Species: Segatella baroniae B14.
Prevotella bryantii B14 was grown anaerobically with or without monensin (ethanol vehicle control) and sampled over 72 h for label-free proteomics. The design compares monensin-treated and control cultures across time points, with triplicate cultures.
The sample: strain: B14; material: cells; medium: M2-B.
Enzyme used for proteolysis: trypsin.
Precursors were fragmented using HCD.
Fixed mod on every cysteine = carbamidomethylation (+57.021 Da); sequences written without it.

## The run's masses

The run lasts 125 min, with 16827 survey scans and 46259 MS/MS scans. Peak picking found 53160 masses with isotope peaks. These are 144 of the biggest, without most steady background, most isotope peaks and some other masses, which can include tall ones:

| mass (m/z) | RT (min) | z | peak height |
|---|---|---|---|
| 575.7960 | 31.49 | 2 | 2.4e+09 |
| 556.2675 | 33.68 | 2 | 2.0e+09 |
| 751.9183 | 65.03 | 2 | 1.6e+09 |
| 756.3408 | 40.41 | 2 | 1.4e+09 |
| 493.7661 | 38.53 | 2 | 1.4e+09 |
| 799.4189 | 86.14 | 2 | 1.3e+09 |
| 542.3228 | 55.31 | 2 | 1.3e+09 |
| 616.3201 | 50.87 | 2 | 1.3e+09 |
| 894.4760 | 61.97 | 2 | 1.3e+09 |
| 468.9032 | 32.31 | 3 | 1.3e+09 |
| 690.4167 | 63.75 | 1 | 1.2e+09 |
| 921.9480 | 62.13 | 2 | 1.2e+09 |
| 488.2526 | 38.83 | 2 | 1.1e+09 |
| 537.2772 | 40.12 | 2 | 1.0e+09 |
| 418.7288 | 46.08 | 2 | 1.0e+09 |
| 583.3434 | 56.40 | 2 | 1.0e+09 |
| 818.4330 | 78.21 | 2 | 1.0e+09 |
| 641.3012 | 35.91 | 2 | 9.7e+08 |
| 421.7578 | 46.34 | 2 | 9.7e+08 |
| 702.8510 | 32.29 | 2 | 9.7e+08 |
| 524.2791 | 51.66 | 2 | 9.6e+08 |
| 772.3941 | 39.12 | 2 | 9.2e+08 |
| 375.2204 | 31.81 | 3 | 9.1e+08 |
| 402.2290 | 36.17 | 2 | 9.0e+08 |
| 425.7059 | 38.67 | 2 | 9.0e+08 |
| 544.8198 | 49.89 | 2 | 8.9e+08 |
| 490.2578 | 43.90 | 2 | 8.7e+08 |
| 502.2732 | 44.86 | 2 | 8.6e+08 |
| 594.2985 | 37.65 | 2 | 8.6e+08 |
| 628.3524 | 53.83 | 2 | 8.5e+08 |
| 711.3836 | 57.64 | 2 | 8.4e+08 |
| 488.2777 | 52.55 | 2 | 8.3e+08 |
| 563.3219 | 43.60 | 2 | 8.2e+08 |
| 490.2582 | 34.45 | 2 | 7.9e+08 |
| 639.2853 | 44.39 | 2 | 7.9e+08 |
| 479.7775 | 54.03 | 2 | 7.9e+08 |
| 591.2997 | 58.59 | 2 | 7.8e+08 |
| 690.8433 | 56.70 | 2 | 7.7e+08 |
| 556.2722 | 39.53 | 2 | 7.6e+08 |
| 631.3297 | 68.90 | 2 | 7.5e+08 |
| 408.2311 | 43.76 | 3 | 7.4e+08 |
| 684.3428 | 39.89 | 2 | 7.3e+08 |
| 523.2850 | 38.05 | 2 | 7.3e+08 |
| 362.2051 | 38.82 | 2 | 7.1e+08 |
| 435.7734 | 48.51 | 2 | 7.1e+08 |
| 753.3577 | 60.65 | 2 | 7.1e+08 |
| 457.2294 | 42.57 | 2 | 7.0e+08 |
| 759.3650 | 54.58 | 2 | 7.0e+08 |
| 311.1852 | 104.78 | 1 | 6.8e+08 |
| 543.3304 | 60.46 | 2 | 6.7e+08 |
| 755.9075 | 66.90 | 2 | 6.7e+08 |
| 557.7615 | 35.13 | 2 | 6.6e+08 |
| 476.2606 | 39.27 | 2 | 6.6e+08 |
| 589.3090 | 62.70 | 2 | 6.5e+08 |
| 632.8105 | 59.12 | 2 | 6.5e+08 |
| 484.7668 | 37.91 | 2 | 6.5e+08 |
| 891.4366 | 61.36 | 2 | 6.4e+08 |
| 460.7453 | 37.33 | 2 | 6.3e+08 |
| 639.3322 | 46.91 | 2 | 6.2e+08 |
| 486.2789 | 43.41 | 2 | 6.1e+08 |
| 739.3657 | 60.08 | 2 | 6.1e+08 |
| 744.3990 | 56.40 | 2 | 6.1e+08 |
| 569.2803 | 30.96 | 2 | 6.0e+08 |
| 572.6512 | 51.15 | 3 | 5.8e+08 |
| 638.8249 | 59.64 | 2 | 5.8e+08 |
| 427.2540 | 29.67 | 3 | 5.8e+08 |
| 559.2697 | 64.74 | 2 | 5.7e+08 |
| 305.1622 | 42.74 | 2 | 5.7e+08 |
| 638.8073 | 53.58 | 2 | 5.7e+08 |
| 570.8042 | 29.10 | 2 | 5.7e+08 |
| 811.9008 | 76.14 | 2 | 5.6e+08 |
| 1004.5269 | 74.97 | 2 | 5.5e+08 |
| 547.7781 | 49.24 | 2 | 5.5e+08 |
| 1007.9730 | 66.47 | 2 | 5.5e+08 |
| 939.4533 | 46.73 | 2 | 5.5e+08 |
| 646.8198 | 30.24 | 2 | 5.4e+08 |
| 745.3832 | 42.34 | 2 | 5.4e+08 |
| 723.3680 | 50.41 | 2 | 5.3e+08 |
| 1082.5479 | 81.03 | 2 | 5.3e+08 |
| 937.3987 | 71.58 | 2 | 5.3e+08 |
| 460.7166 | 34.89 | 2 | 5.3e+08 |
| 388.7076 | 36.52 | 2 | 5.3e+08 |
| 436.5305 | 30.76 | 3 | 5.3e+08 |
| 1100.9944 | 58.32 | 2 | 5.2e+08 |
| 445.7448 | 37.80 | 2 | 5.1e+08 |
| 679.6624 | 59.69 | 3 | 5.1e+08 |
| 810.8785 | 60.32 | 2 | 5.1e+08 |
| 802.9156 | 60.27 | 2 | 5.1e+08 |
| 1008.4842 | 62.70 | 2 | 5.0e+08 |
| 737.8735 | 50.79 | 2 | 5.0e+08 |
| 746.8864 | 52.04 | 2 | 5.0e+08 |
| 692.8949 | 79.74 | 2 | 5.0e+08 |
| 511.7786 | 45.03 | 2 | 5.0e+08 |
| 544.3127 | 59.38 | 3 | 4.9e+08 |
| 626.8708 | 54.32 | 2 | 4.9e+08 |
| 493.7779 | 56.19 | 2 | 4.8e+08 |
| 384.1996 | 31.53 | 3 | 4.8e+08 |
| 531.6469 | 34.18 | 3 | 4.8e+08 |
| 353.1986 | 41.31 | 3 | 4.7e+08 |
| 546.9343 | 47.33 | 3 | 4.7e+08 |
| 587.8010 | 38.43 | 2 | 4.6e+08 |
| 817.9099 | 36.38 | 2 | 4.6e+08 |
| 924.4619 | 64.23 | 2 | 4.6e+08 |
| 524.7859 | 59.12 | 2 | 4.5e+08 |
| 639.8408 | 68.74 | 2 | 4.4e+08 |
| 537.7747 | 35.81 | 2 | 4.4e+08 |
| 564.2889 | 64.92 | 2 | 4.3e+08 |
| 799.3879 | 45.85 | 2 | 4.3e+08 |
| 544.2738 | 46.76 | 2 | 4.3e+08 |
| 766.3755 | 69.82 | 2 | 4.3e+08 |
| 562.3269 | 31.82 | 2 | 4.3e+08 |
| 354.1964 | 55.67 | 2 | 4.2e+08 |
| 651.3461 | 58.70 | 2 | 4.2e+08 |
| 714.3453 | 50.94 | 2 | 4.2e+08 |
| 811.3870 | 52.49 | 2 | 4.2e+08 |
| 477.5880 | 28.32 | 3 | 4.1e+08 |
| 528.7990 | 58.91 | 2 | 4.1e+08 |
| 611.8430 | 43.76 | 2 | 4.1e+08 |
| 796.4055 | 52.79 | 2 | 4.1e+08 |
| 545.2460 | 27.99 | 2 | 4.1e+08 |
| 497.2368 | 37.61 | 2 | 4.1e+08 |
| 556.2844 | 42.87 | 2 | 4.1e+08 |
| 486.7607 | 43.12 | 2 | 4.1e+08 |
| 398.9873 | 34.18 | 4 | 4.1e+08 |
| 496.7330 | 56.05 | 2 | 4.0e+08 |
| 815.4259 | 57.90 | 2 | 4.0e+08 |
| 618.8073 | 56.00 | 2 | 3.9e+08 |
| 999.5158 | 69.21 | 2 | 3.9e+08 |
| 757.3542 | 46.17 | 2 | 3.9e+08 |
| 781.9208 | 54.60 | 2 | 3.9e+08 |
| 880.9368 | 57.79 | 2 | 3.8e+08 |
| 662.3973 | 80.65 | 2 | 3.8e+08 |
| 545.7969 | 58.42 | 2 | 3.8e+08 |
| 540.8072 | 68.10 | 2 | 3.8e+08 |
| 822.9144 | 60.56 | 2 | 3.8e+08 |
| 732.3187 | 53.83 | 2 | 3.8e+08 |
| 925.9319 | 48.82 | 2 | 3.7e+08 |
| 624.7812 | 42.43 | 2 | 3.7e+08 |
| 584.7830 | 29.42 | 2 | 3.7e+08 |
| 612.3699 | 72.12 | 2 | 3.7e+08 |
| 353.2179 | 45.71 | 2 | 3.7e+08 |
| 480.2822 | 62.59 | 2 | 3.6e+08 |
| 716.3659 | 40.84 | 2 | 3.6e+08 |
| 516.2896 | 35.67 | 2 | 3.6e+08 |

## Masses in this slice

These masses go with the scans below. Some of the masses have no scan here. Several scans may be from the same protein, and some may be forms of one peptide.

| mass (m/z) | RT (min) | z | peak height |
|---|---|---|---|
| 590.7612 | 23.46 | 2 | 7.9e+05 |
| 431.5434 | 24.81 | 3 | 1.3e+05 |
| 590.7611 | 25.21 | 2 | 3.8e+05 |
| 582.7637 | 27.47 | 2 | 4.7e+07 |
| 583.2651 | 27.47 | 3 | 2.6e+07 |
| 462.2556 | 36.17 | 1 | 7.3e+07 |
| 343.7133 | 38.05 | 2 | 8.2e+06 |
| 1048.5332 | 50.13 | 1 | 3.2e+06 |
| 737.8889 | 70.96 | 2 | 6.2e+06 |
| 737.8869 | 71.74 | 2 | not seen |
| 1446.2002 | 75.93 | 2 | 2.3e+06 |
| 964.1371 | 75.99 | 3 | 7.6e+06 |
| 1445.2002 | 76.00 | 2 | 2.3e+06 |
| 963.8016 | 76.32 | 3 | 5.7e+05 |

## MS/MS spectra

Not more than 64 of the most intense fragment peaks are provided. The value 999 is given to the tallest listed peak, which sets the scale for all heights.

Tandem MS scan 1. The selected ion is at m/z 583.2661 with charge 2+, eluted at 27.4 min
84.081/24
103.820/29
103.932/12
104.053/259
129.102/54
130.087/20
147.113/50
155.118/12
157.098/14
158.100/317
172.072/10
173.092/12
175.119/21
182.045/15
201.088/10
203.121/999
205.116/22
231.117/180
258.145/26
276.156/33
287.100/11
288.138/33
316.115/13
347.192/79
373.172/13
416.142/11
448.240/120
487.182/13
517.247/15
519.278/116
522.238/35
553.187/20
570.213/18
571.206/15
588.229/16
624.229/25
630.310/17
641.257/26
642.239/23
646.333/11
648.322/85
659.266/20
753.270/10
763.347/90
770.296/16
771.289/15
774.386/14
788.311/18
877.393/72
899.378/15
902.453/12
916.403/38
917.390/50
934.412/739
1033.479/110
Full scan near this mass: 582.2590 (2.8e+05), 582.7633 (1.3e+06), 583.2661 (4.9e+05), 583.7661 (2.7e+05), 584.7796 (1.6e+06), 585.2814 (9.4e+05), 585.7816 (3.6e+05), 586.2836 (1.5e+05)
Ion assignments: 147.11 y(1)+ +K, 276.16 y(2)+ +E, 347.19 y(3)+ +A, 448.24 y(4)+ +T, 519.28 y(5)+ +A, 648.32 y(6)+ +E, 763.35 y(7)+ +D, 877.39 y(8)+ +N, 934.41 y(9)+ +G, 1033.48 y(10)+ +V, 517.25 y(10)++, 231.12 b(2)+ +MV, 288.14 b(3)+ +G, 129.10 y(1)-H2O+, 130.09 y(1)-NH3+, 258.15 y(2)-H2O+, 630.31 y(6)-H2O+, 373.17 y(7)-H2O++, 916.40 y(9)-H2O+, 917.39 y(9)-NH3+, 203.12 a(2)+, 157.10 internal-VG, 172.07 internal-GN, 173.09 internal-AT, 201.09 internal-EA, 287.10 internal-GND, 316.12 internal-DEA, 416.14 internal-GNDE, 84.08 Imm-K-NH3, 104.05 Imm-M
Peptide call: MVGNDEATAEK selected as M+1, probability 0.99
Protein: Endopeptidase PepO (pepO, D8DW82, Segatella baroniae)

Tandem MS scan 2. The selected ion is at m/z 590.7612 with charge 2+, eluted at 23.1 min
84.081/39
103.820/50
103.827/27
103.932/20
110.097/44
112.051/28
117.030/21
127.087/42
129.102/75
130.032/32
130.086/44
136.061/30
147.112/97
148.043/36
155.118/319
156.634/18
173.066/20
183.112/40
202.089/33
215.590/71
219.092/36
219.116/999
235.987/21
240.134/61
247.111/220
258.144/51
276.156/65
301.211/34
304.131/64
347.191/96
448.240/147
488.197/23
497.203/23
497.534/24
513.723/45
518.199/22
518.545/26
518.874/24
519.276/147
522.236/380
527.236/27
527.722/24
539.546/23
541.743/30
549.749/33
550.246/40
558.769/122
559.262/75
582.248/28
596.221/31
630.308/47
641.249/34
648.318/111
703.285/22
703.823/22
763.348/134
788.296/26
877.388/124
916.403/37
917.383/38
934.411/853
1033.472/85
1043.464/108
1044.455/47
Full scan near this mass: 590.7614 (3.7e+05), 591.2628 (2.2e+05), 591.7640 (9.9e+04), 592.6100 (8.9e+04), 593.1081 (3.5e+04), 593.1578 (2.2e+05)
Ion assignments: 147.11 y(1)+ +K, 276.16 y(2)+ +E, 347.19 y(3)+ +A, 448.24 y(4)+ +T, 519.28 y(5)+ +A, 648.32 y(6)+ +E, 763.35 y(7)+ +D, 877.39 y(8)+ +N, 934.41 y(9)+ +G, 1033.47 y(10)+ +V, 247.11 b(2)+ +M(+15.99)V, 304.13 b(3)+ +G, 129.10 y(1)-H2O+, 130.09 y(1)-NH3+, 258.14 y(2)-H2O+, 630.31 y(6)-H2O+, 916.40 y(9)-H2O+, 917.38 y(9)-NH3+, 183.11 b(2)-CH4SO+, 240.13 b(3)-CH4SO+, 219.12 a(2)+, 582.25 parent-NH3++, 84.08 Imm-K-NH3
Peptide call: M(+15.99)VGNDEATAEK, probability 0.99
Protein: Endopeptidase PepO (pepO, D8DW82, Segatella baroniae)

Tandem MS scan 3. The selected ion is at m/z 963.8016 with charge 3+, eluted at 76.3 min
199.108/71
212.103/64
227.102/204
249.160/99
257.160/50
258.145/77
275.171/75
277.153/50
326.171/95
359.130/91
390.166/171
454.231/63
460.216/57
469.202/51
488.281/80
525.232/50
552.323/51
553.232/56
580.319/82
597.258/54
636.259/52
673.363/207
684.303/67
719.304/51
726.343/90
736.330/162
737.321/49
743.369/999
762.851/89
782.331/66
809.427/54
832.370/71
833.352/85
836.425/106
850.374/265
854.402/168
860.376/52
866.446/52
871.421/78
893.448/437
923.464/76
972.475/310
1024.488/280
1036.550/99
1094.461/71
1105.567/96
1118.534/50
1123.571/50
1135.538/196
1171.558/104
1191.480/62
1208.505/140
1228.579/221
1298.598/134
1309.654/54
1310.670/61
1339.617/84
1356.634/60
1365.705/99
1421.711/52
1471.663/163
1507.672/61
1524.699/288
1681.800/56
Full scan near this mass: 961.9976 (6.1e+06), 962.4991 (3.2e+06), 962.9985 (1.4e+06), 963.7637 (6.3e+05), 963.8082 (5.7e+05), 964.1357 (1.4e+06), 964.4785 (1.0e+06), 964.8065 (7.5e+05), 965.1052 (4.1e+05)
Ion assignments: 275.17 y(2)+ +QK, 743.37 y(6)+, 871.42 y(7)+ +Q, 972.48 y(8)+ +T, 1135.54 y(9)+ +Y, 1298.60 y(10)+ +Y, 1524.70 y(12)+ +PE, 762.85 y(12)++, 277.15 b(2)+ +YI, 580.32 b(5)+ +FGV, 809.43 b(7)+ +TQ, 866.45 b(8)+ +G, 923.46 b(9)+ +G, 1036.55 b(10)+ +I, 1123.57 b(11)+ +S, 1365.71 b(13)+ +LE, 257.16 y(2)-H2O+, 258.15 y(2)-NH3+, 726.34 y(6)-NH3+, 854.40 y(7)-NH3+, 1507.67 y(12)-NH3+, 1105.57 b(11)-H2O+, 249.16 a(2)+, 199.11 internal-EP-CO, 212.10 internal-PN, 227.10 internal-EP, 390.17 internal-PEY, 469.20 internal-QPNE, 553.23 internal-PEYY, 597.26 internal-PNEQQ, 782.33 internal-PEYYTQ
Peptide call: YIFGVTQGGISLEPEYYTQPNEQQK, probability 0.99
Protein: Endopeptidase PepO (pepO, D8DW82, Segatella baroniae)

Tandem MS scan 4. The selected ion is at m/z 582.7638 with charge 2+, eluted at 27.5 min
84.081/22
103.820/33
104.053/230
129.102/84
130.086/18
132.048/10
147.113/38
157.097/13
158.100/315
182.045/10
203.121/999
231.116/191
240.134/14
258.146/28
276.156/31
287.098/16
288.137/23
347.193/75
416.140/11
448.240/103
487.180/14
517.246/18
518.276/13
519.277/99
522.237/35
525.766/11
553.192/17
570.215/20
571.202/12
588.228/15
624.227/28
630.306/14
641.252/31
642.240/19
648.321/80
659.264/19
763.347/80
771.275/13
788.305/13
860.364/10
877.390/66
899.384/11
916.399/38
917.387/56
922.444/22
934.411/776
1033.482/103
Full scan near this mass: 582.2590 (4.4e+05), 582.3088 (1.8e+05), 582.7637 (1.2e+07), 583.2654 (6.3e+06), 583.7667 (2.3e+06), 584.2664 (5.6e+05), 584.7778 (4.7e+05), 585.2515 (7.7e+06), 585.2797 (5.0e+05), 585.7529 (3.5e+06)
Compared with scan 2, this peptide measures about 15.99 Da lighter. Shared peaks include scan 2's y(3)+, y(4)+, y(5)+, y(6)+, y(7)+, y(8)+, y(9)+ and y(10)+. Shifted by that mass: scan 2's b(2)+ to 231.12, b(3)+ to 288.14.
Ion assignments: 147.11 y(1)+ +K, 276.16 y(2)+ +E, 347.19 y(3)+ +A, 448.24 y(4)+ +T, 519.28 y(5)+ +A, 648.32 y(6)+ +E, 763.35 y(7)+ +D, 877.39 y(8)+ +N, 934.41 y(9)+ +G, 1033.48 y(10)+ +V, 517.25 y(10)++, 231.12 b(2)+ +MV, 288.14 b(3)+ +G, 129.10 y(1)-H2O+, 130.09 y(1)-NH3+, 258.15 y(2)-H2O+, 630.31 y(6)-H2O+, 860.36 y(8)-NH3+, 916.40 y(9)-H2O+, 917.39 y(9)-NH3+, 203.12 a(2)+, 157.10 internal-VG, 287.10 internal-GND, 416.14 internal-GNDE, 84.08 Imm-K-NH3, 104.05 Imm-M
Peptide call: MVGNDEATAEK, probability 0.99
Protein: Endopeptidase PepO (pepO, D8DW82, Segatella baroniae)

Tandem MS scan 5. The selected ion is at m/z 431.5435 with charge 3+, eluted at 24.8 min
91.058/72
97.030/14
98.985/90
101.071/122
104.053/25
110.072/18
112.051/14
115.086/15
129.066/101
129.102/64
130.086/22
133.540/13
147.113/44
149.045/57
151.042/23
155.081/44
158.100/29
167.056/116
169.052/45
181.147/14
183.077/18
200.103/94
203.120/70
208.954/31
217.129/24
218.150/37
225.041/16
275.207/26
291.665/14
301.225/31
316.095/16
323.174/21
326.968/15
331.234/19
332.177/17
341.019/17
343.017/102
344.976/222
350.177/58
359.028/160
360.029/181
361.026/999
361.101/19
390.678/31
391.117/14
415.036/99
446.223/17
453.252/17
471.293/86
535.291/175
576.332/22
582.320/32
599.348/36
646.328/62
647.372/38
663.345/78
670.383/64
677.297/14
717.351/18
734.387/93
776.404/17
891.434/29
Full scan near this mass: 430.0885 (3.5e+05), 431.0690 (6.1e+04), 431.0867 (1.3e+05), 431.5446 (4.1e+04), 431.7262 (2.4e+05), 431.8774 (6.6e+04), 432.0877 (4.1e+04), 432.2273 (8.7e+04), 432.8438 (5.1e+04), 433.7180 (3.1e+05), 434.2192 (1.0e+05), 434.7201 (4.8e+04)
Relative to scan 4, this peptide measures about 128.10 Da heavier. Shared peaks include scan 4's y(1)+. Moved by the same mass: that scan's y(4)+ to 576.33 (y(5)+ here), y(5)+ to 647.37 (y(6)+ here), y(6)+ to 776.40 (y(7)+ here), y(7)+ to 891.43 (y(8)+ here).
Ion assignments: 147.11 y(1)+ +K, 275.21 y(2)+ +K, 576.33 y(5)+ +TAE, 647.37 y(6)+ +A, 776.40 y(7)+ +E, 891.43 y(8)+ +D, 446.22 y(8)++, 129.10 y(1)-H2O+, 130.09 y(1)-NH3+, 203.12 a(2)+, 104.05 Imm-M
Peptide call: MVGNDEATAEKK, probability 0.90
Protein: Endopeptidase PepO (pepO, D8DW82, Segatella baroniae)
Another precursor seems to contribute: GAAQGM(+15.99)LAK, charge 2, m/z 431.73; its peaks: 129.07 b(2)+, 200.10 b(3)+, 218.15 y(2)+, 331.23 y(3)+, 535.29 y(5)+, 663.35 y(6)+, 734.39 y(7)+

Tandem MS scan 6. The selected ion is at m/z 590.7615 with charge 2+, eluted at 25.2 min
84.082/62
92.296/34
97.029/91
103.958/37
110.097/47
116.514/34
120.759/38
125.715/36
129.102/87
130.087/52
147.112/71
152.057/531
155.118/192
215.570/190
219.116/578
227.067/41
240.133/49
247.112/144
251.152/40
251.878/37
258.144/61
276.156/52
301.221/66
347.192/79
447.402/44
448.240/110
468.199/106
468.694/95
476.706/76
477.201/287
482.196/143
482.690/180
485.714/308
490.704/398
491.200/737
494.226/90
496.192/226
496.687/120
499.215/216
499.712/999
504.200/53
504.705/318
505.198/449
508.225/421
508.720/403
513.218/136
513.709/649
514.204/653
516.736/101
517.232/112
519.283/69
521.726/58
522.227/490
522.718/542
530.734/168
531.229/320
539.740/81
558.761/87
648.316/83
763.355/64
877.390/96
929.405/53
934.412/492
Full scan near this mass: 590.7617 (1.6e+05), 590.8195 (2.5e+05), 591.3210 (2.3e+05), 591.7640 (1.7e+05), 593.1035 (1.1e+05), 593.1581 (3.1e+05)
Same precursor as scan 2, but 2 min later. The peaks in common include scan 2's y(1)+, y(2)+, y(3)+, y(4)+, y(5)+, y(6)+, y(8)+ and y(9)+.
Ion assignments: 147.11 y(1)+ +K, 276.16 y(2)+ +E, 347.19 y(3)+ +A, 448.24 y(4)+ +T, 519.28 y(5)+ +A, 648.32 y(6)+ +E, 877.39 y(8)+ +ND, 934.41 y(9)+ +G, 247.11 b(2)+ +M(+15.99)V, 129.10 y(1)-H2O+, 130.09 y(1)-NH3+, 258.14 y(2)-H2O+, 240.13 b(3)-CH4SO+, 219.12 a(2)+, 558.76 parent-CH4SO++, 84.08 Imm-K-NH3
Peptide call: M(+15.99)VGNDEATAEK, probability 0.99
Protein: Endopeptidase PepO (pepO, D8DW82, Segatella baroniae)

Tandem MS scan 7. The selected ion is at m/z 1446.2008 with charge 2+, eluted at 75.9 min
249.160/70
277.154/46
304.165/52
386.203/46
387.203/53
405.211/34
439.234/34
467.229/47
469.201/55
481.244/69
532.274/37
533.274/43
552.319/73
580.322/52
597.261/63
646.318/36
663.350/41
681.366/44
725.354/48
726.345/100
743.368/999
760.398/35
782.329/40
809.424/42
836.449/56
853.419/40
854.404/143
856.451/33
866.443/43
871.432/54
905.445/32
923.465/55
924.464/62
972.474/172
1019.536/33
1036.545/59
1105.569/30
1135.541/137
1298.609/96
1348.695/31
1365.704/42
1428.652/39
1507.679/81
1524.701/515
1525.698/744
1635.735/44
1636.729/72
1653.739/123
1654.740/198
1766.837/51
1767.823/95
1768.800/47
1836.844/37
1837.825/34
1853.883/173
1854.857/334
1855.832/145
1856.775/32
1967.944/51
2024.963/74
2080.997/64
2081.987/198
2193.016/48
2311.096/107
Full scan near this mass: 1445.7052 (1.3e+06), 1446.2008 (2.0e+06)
Ion assignments: 532.27 y(4)+, 646.32 y(5)+ +N, 743.37 y(6)+ +P, 871.43 y(7)+ +Q, 972.47 y(8)+ +T, 1135.54 y(9)+ +Y, 1298.61 y(10)+ +Y, 1524.70 y(12)+ +PE, 1653.74 y(13)+ +E, 1766.84 y(14)+ +L, 1853.88 y(15)+ +S, 2081.00 y(18)+ +GGI, 277.15 b(2)+ +YI, 481.24 b(4)+ +FG, 580.32 b(5)+ +V, 681.37 b(6)+ +T, 809.42 b(7)+ +Q, 866.44 b(8)+ +G, 923.47 b(9)+ +G, 1036.55 b(10)+ +I, 1365.70 b(13)+ +SLE, 386.20 y(3)-NH3+, 725.35 y(6)-H2O+, 726.35 y(6)-NH3+, 853.42 y(7)-H2O+, 854.40 y(7)-NH3+, 1507.68 y(12)-NH3+, 1635.74 y(13)-H2O+, 1636.73 y(13)-NH3+, 1836.84 y(15)-NH3+, 663.35 b(6)-H2O+, 905.45 b(9)-H2O+, 1019.54 b(10)-NH3+, 1105.57 b(11)-H2O+, 1348.70 b(13)-NH3+, 249.16 a(2)+, 552.32 a(5)+, 304.17 internal-FGV, 597.26 internal-PNEQQ, 533.27 y(4)+ iso1, 924.46 b(9)+ iso1, 1525.70 y(12)+ iso1, 1654.74 y(13)+ iso1, 2081.99 y(18)+ iso1
Peptide call: YIFGVTQGGISLEPEYYTQPNEQQK selected as M+2, probability 0.99
Protein: Endopeptidase PepO (pepO, D8DW82, Segatella baroniae)

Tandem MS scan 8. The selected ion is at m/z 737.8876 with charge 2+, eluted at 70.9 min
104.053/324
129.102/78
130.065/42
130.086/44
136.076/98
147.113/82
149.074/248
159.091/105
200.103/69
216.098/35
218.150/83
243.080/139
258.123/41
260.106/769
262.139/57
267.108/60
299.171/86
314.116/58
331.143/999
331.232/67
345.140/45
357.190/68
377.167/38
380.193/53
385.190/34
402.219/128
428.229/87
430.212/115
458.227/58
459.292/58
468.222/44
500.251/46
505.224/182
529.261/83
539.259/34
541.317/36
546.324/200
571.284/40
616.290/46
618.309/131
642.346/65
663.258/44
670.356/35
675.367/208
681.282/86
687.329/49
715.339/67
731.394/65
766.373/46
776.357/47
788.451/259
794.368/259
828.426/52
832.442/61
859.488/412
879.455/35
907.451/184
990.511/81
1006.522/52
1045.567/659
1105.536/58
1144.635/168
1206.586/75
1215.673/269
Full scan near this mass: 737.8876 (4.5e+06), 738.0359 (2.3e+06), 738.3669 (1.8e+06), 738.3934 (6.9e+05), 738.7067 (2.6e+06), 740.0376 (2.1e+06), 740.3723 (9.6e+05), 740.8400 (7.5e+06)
Ion assignments: 147.11 y(1)+ +K, 218.15 y(2)+ +A, 331.23 y(3)+ +I, 459.29 y(4)+ +Q, 546.32 y(5)+ +S, 675.37 y(6)+ +E, 788.45 y(7)+ +I, 859.49 y(8)+ +A, 1045.57 y(9)+ +W, 1144.64 y(10)+ +V, 1215.67 y(11)+ +A, 260.11 b(2)+ +MQ, 331.14 b(3)+ +A, 430.21 b(4)+ +V, 616.29 b(5)+ +W, 687.33 b(6)+ +A, 129.10 y(1)-H2O+, 130.09 y(1)-NH3+, 243.08 b(2)-NH3+, 314.12 b(3)-NH3+, 402.22 a(4)+, 200.10 internal-QA, 216.10 internal-SQ, 258.12 internal-WA, 299.17 internal-QAV, 345.14 internal-ESQ, 357.19 internal-AVW, 428.23 internal-AVWA, 458.23 internal-IESQ, 500.25 internal-WAIE, 104.05 Imm-M, 159.09 Imm-W
Peptide call: MQAVWAIESQIAK, probability 0.99
Protein: Endopeptidase PepO (pepO, D8DW82, Segatella baroniae)
Another precursor seems to contribute: EHIGEDLIVTDGTTLLGADDK, charge 3, m/z 738.04; its peaks: 262.14 y(2)+, 267.11 b(2)+, 377.17 y(3)+, 380.19 b(3)+, 505.22 y(5)+, 618.31 y(6)+, 681.28 b(6)+, 731.39 y(7)+, 794.37 b(7)+, 832.44 y(8)+, 907.45 b(8)+, 990.51 y(10)+, 1006.52 b(9)+, 1105.54 y(11)+, 1206.59 y(12)+

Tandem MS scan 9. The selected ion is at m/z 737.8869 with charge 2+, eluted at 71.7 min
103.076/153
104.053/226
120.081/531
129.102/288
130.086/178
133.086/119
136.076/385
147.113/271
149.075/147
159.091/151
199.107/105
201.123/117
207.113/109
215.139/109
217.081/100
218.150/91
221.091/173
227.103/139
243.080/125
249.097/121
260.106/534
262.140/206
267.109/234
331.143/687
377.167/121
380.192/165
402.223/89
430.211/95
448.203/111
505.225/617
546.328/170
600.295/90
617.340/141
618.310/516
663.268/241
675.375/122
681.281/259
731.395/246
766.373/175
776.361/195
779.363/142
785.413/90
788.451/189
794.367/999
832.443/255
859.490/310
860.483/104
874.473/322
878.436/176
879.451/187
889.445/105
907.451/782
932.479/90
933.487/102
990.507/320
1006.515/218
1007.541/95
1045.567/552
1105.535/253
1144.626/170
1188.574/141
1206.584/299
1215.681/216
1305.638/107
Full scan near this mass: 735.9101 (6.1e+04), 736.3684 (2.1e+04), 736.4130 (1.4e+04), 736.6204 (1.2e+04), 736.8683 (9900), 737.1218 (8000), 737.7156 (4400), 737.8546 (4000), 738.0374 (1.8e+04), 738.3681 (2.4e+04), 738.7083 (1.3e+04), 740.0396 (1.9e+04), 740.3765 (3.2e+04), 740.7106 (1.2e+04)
Same precursor as scan 8. The peaks in common include that scan's y(1)+, y(2)+, y(5)+, y(7)+, y(8)+, y(9)+, y(10)+ and y(11)+.
Ion assignments: 147.11 y(1)+ +K, 218.15 y(2)+ +A, 546.33 y(5)+ +SQI, 788.45 y(7)+ +IE, 859.49 y(8)+ +A, 1045.57 y(9)+ +W, 1144.63 y(10)+ +V, 1215.68 y(11)+ +A, 260.11 b(2)+ +MQ, 331.14 b(3)+ +A, 430.21 b(4)+ +V, 129.10 y(1)-H2O+, 130.09 y(1)-NH3+, 201.12 y(2)-NH3+, 243.08 b(2)-NH3+, 104.05 Imm-M, 159.09 Imm-W
Peptide call: MQAVWAIESQIAK, probability 0.99
Protein: Endopeptidase PepO (pepO, D8DW82, Segatella baroniae)

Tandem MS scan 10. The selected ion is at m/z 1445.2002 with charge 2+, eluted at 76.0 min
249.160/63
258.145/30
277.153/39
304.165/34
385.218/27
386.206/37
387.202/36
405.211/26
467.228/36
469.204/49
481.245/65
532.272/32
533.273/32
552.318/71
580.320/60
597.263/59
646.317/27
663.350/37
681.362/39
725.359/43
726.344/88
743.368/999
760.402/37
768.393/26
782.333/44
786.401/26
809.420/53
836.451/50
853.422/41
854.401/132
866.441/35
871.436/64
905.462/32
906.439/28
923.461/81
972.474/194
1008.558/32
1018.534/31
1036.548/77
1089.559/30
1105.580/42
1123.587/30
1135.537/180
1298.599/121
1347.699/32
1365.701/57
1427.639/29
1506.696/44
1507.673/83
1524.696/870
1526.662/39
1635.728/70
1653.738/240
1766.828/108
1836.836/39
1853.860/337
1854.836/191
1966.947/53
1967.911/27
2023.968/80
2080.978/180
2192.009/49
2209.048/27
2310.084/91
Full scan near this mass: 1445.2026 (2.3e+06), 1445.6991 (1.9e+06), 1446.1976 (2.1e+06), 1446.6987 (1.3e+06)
Same neutral mass as scan 3, at another charge and at about the same time. Recurring here: scan 3's b(11)+, b(13)+, y(6)+, y(7)+, y(8)+, y(9)+, y(10)+ and y(12)+.
Ion assignments: 532.27 y(4)+, 646.32 y(5)+ +N, 743.37 y(6)+ +P, 871.44 y(7)+ +Q, 972.47 y(8)+ +T, 1135.54 y(9)+ +Y, 1298.60 y(10)+ +Y, 1427.64 y(11)+ +E, 1524.70 y(12)+ +P, 1653.74 y(13)+ +E, 1766.83 y(14)+ +L, 1853.86 y(15)+ +S, 1966.95 y(16)+ +I, 2023.97 y(17)+ +G, 2080.98 y(18)+ +G, 2209.05 y(19)+ +Q, 2310.08 y(20)+ +T, 277.15 b(2)+ +YI, 481.25 b(4)+ +FG, 580.32 b(5)+ +V, 681.36 b(6)+ +T, 809.42 b(7)+ +Q, 866.44 b(8)+ +G, 923.46 b(9)+ +G, 1036.55 b(10)+ +I, 1123.59 b(11)+ +S, 1365.70 b(13)+ +LE, 258.15 y(2)-NH3+, 385.22 y(3)-H2O+, 386.21 y(3)-NH3+, 725.36 y(6)-H2O+, 726.34 y(6)-NH3+, 853.42 y(7)-H2O+, 854.40 y(7)-NH3+, 1506.70 y(12)-H2O+, 1507.67 y(12)-NH3+, 1635.73 y(13)-H2O+, 1836.84 y(15)-NH3+, 2192.01 y(19)-NH3+, 663.35 b(6)-H2O+, 905.46 b(9)-H2O+, 906.44 b(9)-NH3+, 1018.53 b(10)-H2O+, 1105.58 b(11)-H2O+, 1347.70 b(13)-H2O+, 249.16 a(2)+, 552.32 a(5)+, 1008.56 a(10)+, 304.17 internal-FGV, 405.21 internal-FGVT, 469.20 internal-QPNE, 597.26 internal-PNEQQ, 782.33 internal-PEYYTQ
Peptide call: YIFGVTQGGISLEPEYYTQPNEQQK, probability 0.99
Protein: Endopeptidase PepO (pepO, D8DW82, Segatella baroniae)

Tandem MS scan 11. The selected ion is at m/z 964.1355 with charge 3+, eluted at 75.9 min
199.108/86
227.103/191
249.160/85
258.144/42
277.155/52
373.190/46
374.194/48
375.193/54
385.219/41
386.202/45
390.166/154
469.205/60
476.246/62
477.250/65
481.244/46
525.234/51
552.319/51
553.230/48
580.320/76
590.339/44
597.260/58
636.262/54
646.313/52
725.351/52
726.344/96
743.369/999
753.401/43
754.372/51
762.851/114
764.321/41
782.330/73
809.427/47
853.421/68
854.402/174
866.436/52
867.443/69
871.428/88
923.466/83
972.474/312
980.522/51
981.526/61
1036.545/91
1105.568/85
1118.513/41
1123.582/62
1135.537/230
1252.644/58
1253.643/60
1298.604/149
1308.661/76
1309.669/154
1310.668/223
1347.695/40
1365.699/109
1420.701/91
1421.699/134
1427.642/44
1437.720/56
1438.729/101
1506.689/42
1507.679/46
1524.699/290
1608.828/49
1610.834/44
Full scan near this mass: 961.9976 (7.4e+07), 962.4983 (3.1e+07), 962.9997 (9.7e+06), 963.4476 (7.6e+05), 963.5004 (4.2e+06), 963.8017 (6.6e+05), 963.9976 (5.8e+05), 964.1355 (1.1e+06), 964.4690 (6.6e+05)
Ion assignments: 646.31 y(5)+, 743.37 y(6)+ +P, 871.43 y(7)+ +Q, 972.47 y(8)+ +T, 1135.54 y(9)+ +Y, 1298.60 y(10)+ +Y, 1427.64 y(11)+ +E, 1524.70 y(12)+ +P, 762.85 y(12)++, 277.16 b(2)+ +YI, 481.24 b(4)+ +FG, 580.32 b(5)+ +V, 809.43 b(7)+ +TQ, 866.44 b(8)+ +G, 923.47 b(9)+ +G, 1036.55 b(10)+ +I, 1123.58 b(11)+ +S, 1365.70 b(13)+ +LE, 258.14 y(2)-NH3+, 385.22 y(3)-H2O+, 386.20 y(3)-NH3+, 725.35 y(6)-H2O+, 726.34 y(6)-NH3+, 853.42 y(7)-H2O+, 854.40 y(7)-NH3+, 1118.51 y(9)-NH3+, 1506.69 y(12)-H2O+, 1507.68 y(12)-NH3+, 1105.57 b(11)-H2O+, 1347.70 b(13)-H2O+, 249.16 a(2)+, 552.32 a(5)+, 199.11 internal-EP-CO, 227.10 internal-EP, 390.17 internal-PEY, 469.21 internal-QPNE, 553.23 internal-PEYY, 597.26 internal-PNEQQ, 782.33 internal-PEYYTQ, 867.44 b(8)+ iso1
Peptide call: YIFGVTQGGISLEPEYYTQPNEQQK selected as M+1, probability 0.99
Protein: Endopeptidase PepO (pepO, D8DW82, Segatella baroniae)

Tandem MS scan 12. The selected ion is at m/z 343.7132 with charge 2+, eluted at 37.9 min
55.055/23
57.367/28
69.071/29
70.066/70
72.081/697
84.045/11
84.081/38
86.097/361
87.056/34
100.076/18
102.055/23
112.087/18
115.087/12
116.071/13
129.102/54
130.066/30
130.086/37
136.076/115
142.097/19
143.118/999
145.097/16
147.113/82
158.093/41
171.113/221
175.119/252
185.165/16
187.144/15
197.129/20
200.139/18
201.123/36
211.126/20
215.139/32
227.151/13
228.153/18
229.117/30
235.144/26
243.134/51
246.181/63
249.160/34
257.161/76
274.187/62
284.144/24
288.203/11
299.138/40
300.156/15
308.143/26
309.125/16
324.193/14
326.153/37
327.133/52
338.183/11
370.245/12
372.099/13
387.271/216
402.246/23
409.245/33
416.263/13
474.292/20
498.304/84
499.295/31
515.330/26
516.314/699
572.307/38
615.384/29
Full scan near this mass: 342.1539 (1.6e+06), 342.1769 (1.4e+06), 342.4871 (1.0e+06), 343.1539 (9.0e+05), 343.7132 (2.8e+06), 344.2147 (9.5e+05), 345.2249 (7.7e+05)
Ion assignments: no assignments
Peptide call: unassigned

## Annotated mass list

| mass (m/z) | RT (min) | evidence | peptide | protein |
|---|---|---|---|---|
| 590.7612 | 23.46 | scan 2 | M(+15.99)VGNDEATAEK | pepO |
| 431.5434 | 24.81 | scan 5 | MVGNDEATAEKK | pepO |
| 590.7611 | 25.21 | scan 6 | M(+15.99)VGNDEATAEK | pepO |
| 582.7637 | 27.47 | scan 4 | MVGNDEATAEK | pepO |
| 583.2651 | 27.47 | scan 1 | MVGNDEATAEK selected as M+1 | pepO |
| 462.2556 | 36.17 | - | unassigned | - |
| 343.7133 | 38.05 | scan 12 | unassigned | - |
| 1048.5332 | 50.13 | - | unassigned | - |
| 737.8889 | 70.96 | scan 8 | MQAVWAIESQIAK | pepO |
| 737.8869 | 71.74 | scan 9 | MQAVWAIESQIAK | pepO |
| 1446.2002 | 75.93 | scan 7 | YIFGVTQGGISLEPEYYTQPNEQQK selected as M+2 | pepO |
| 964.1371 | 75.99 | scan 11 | YIFGVTQGGISLEPEYYTQPNEQQK selected as M+1 | pepO |
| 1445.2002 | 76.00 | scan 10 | YIFGVTQGGISLEPEYYTQPNEQQK | pepO |
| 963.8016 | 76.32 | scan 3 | YIFGVTQGGISLEPEYYTQPNEQQK | pepO |

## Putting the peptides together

- Scans 1, 2, 3, 4, 5, 6, 7, 8, 9, 10 and 11: 4 peptides of Endopeptidase PepO (pepO, D8DW82, Segatella baroniae). These scans cover residues 166-190 and 206-230 of its 676 residues.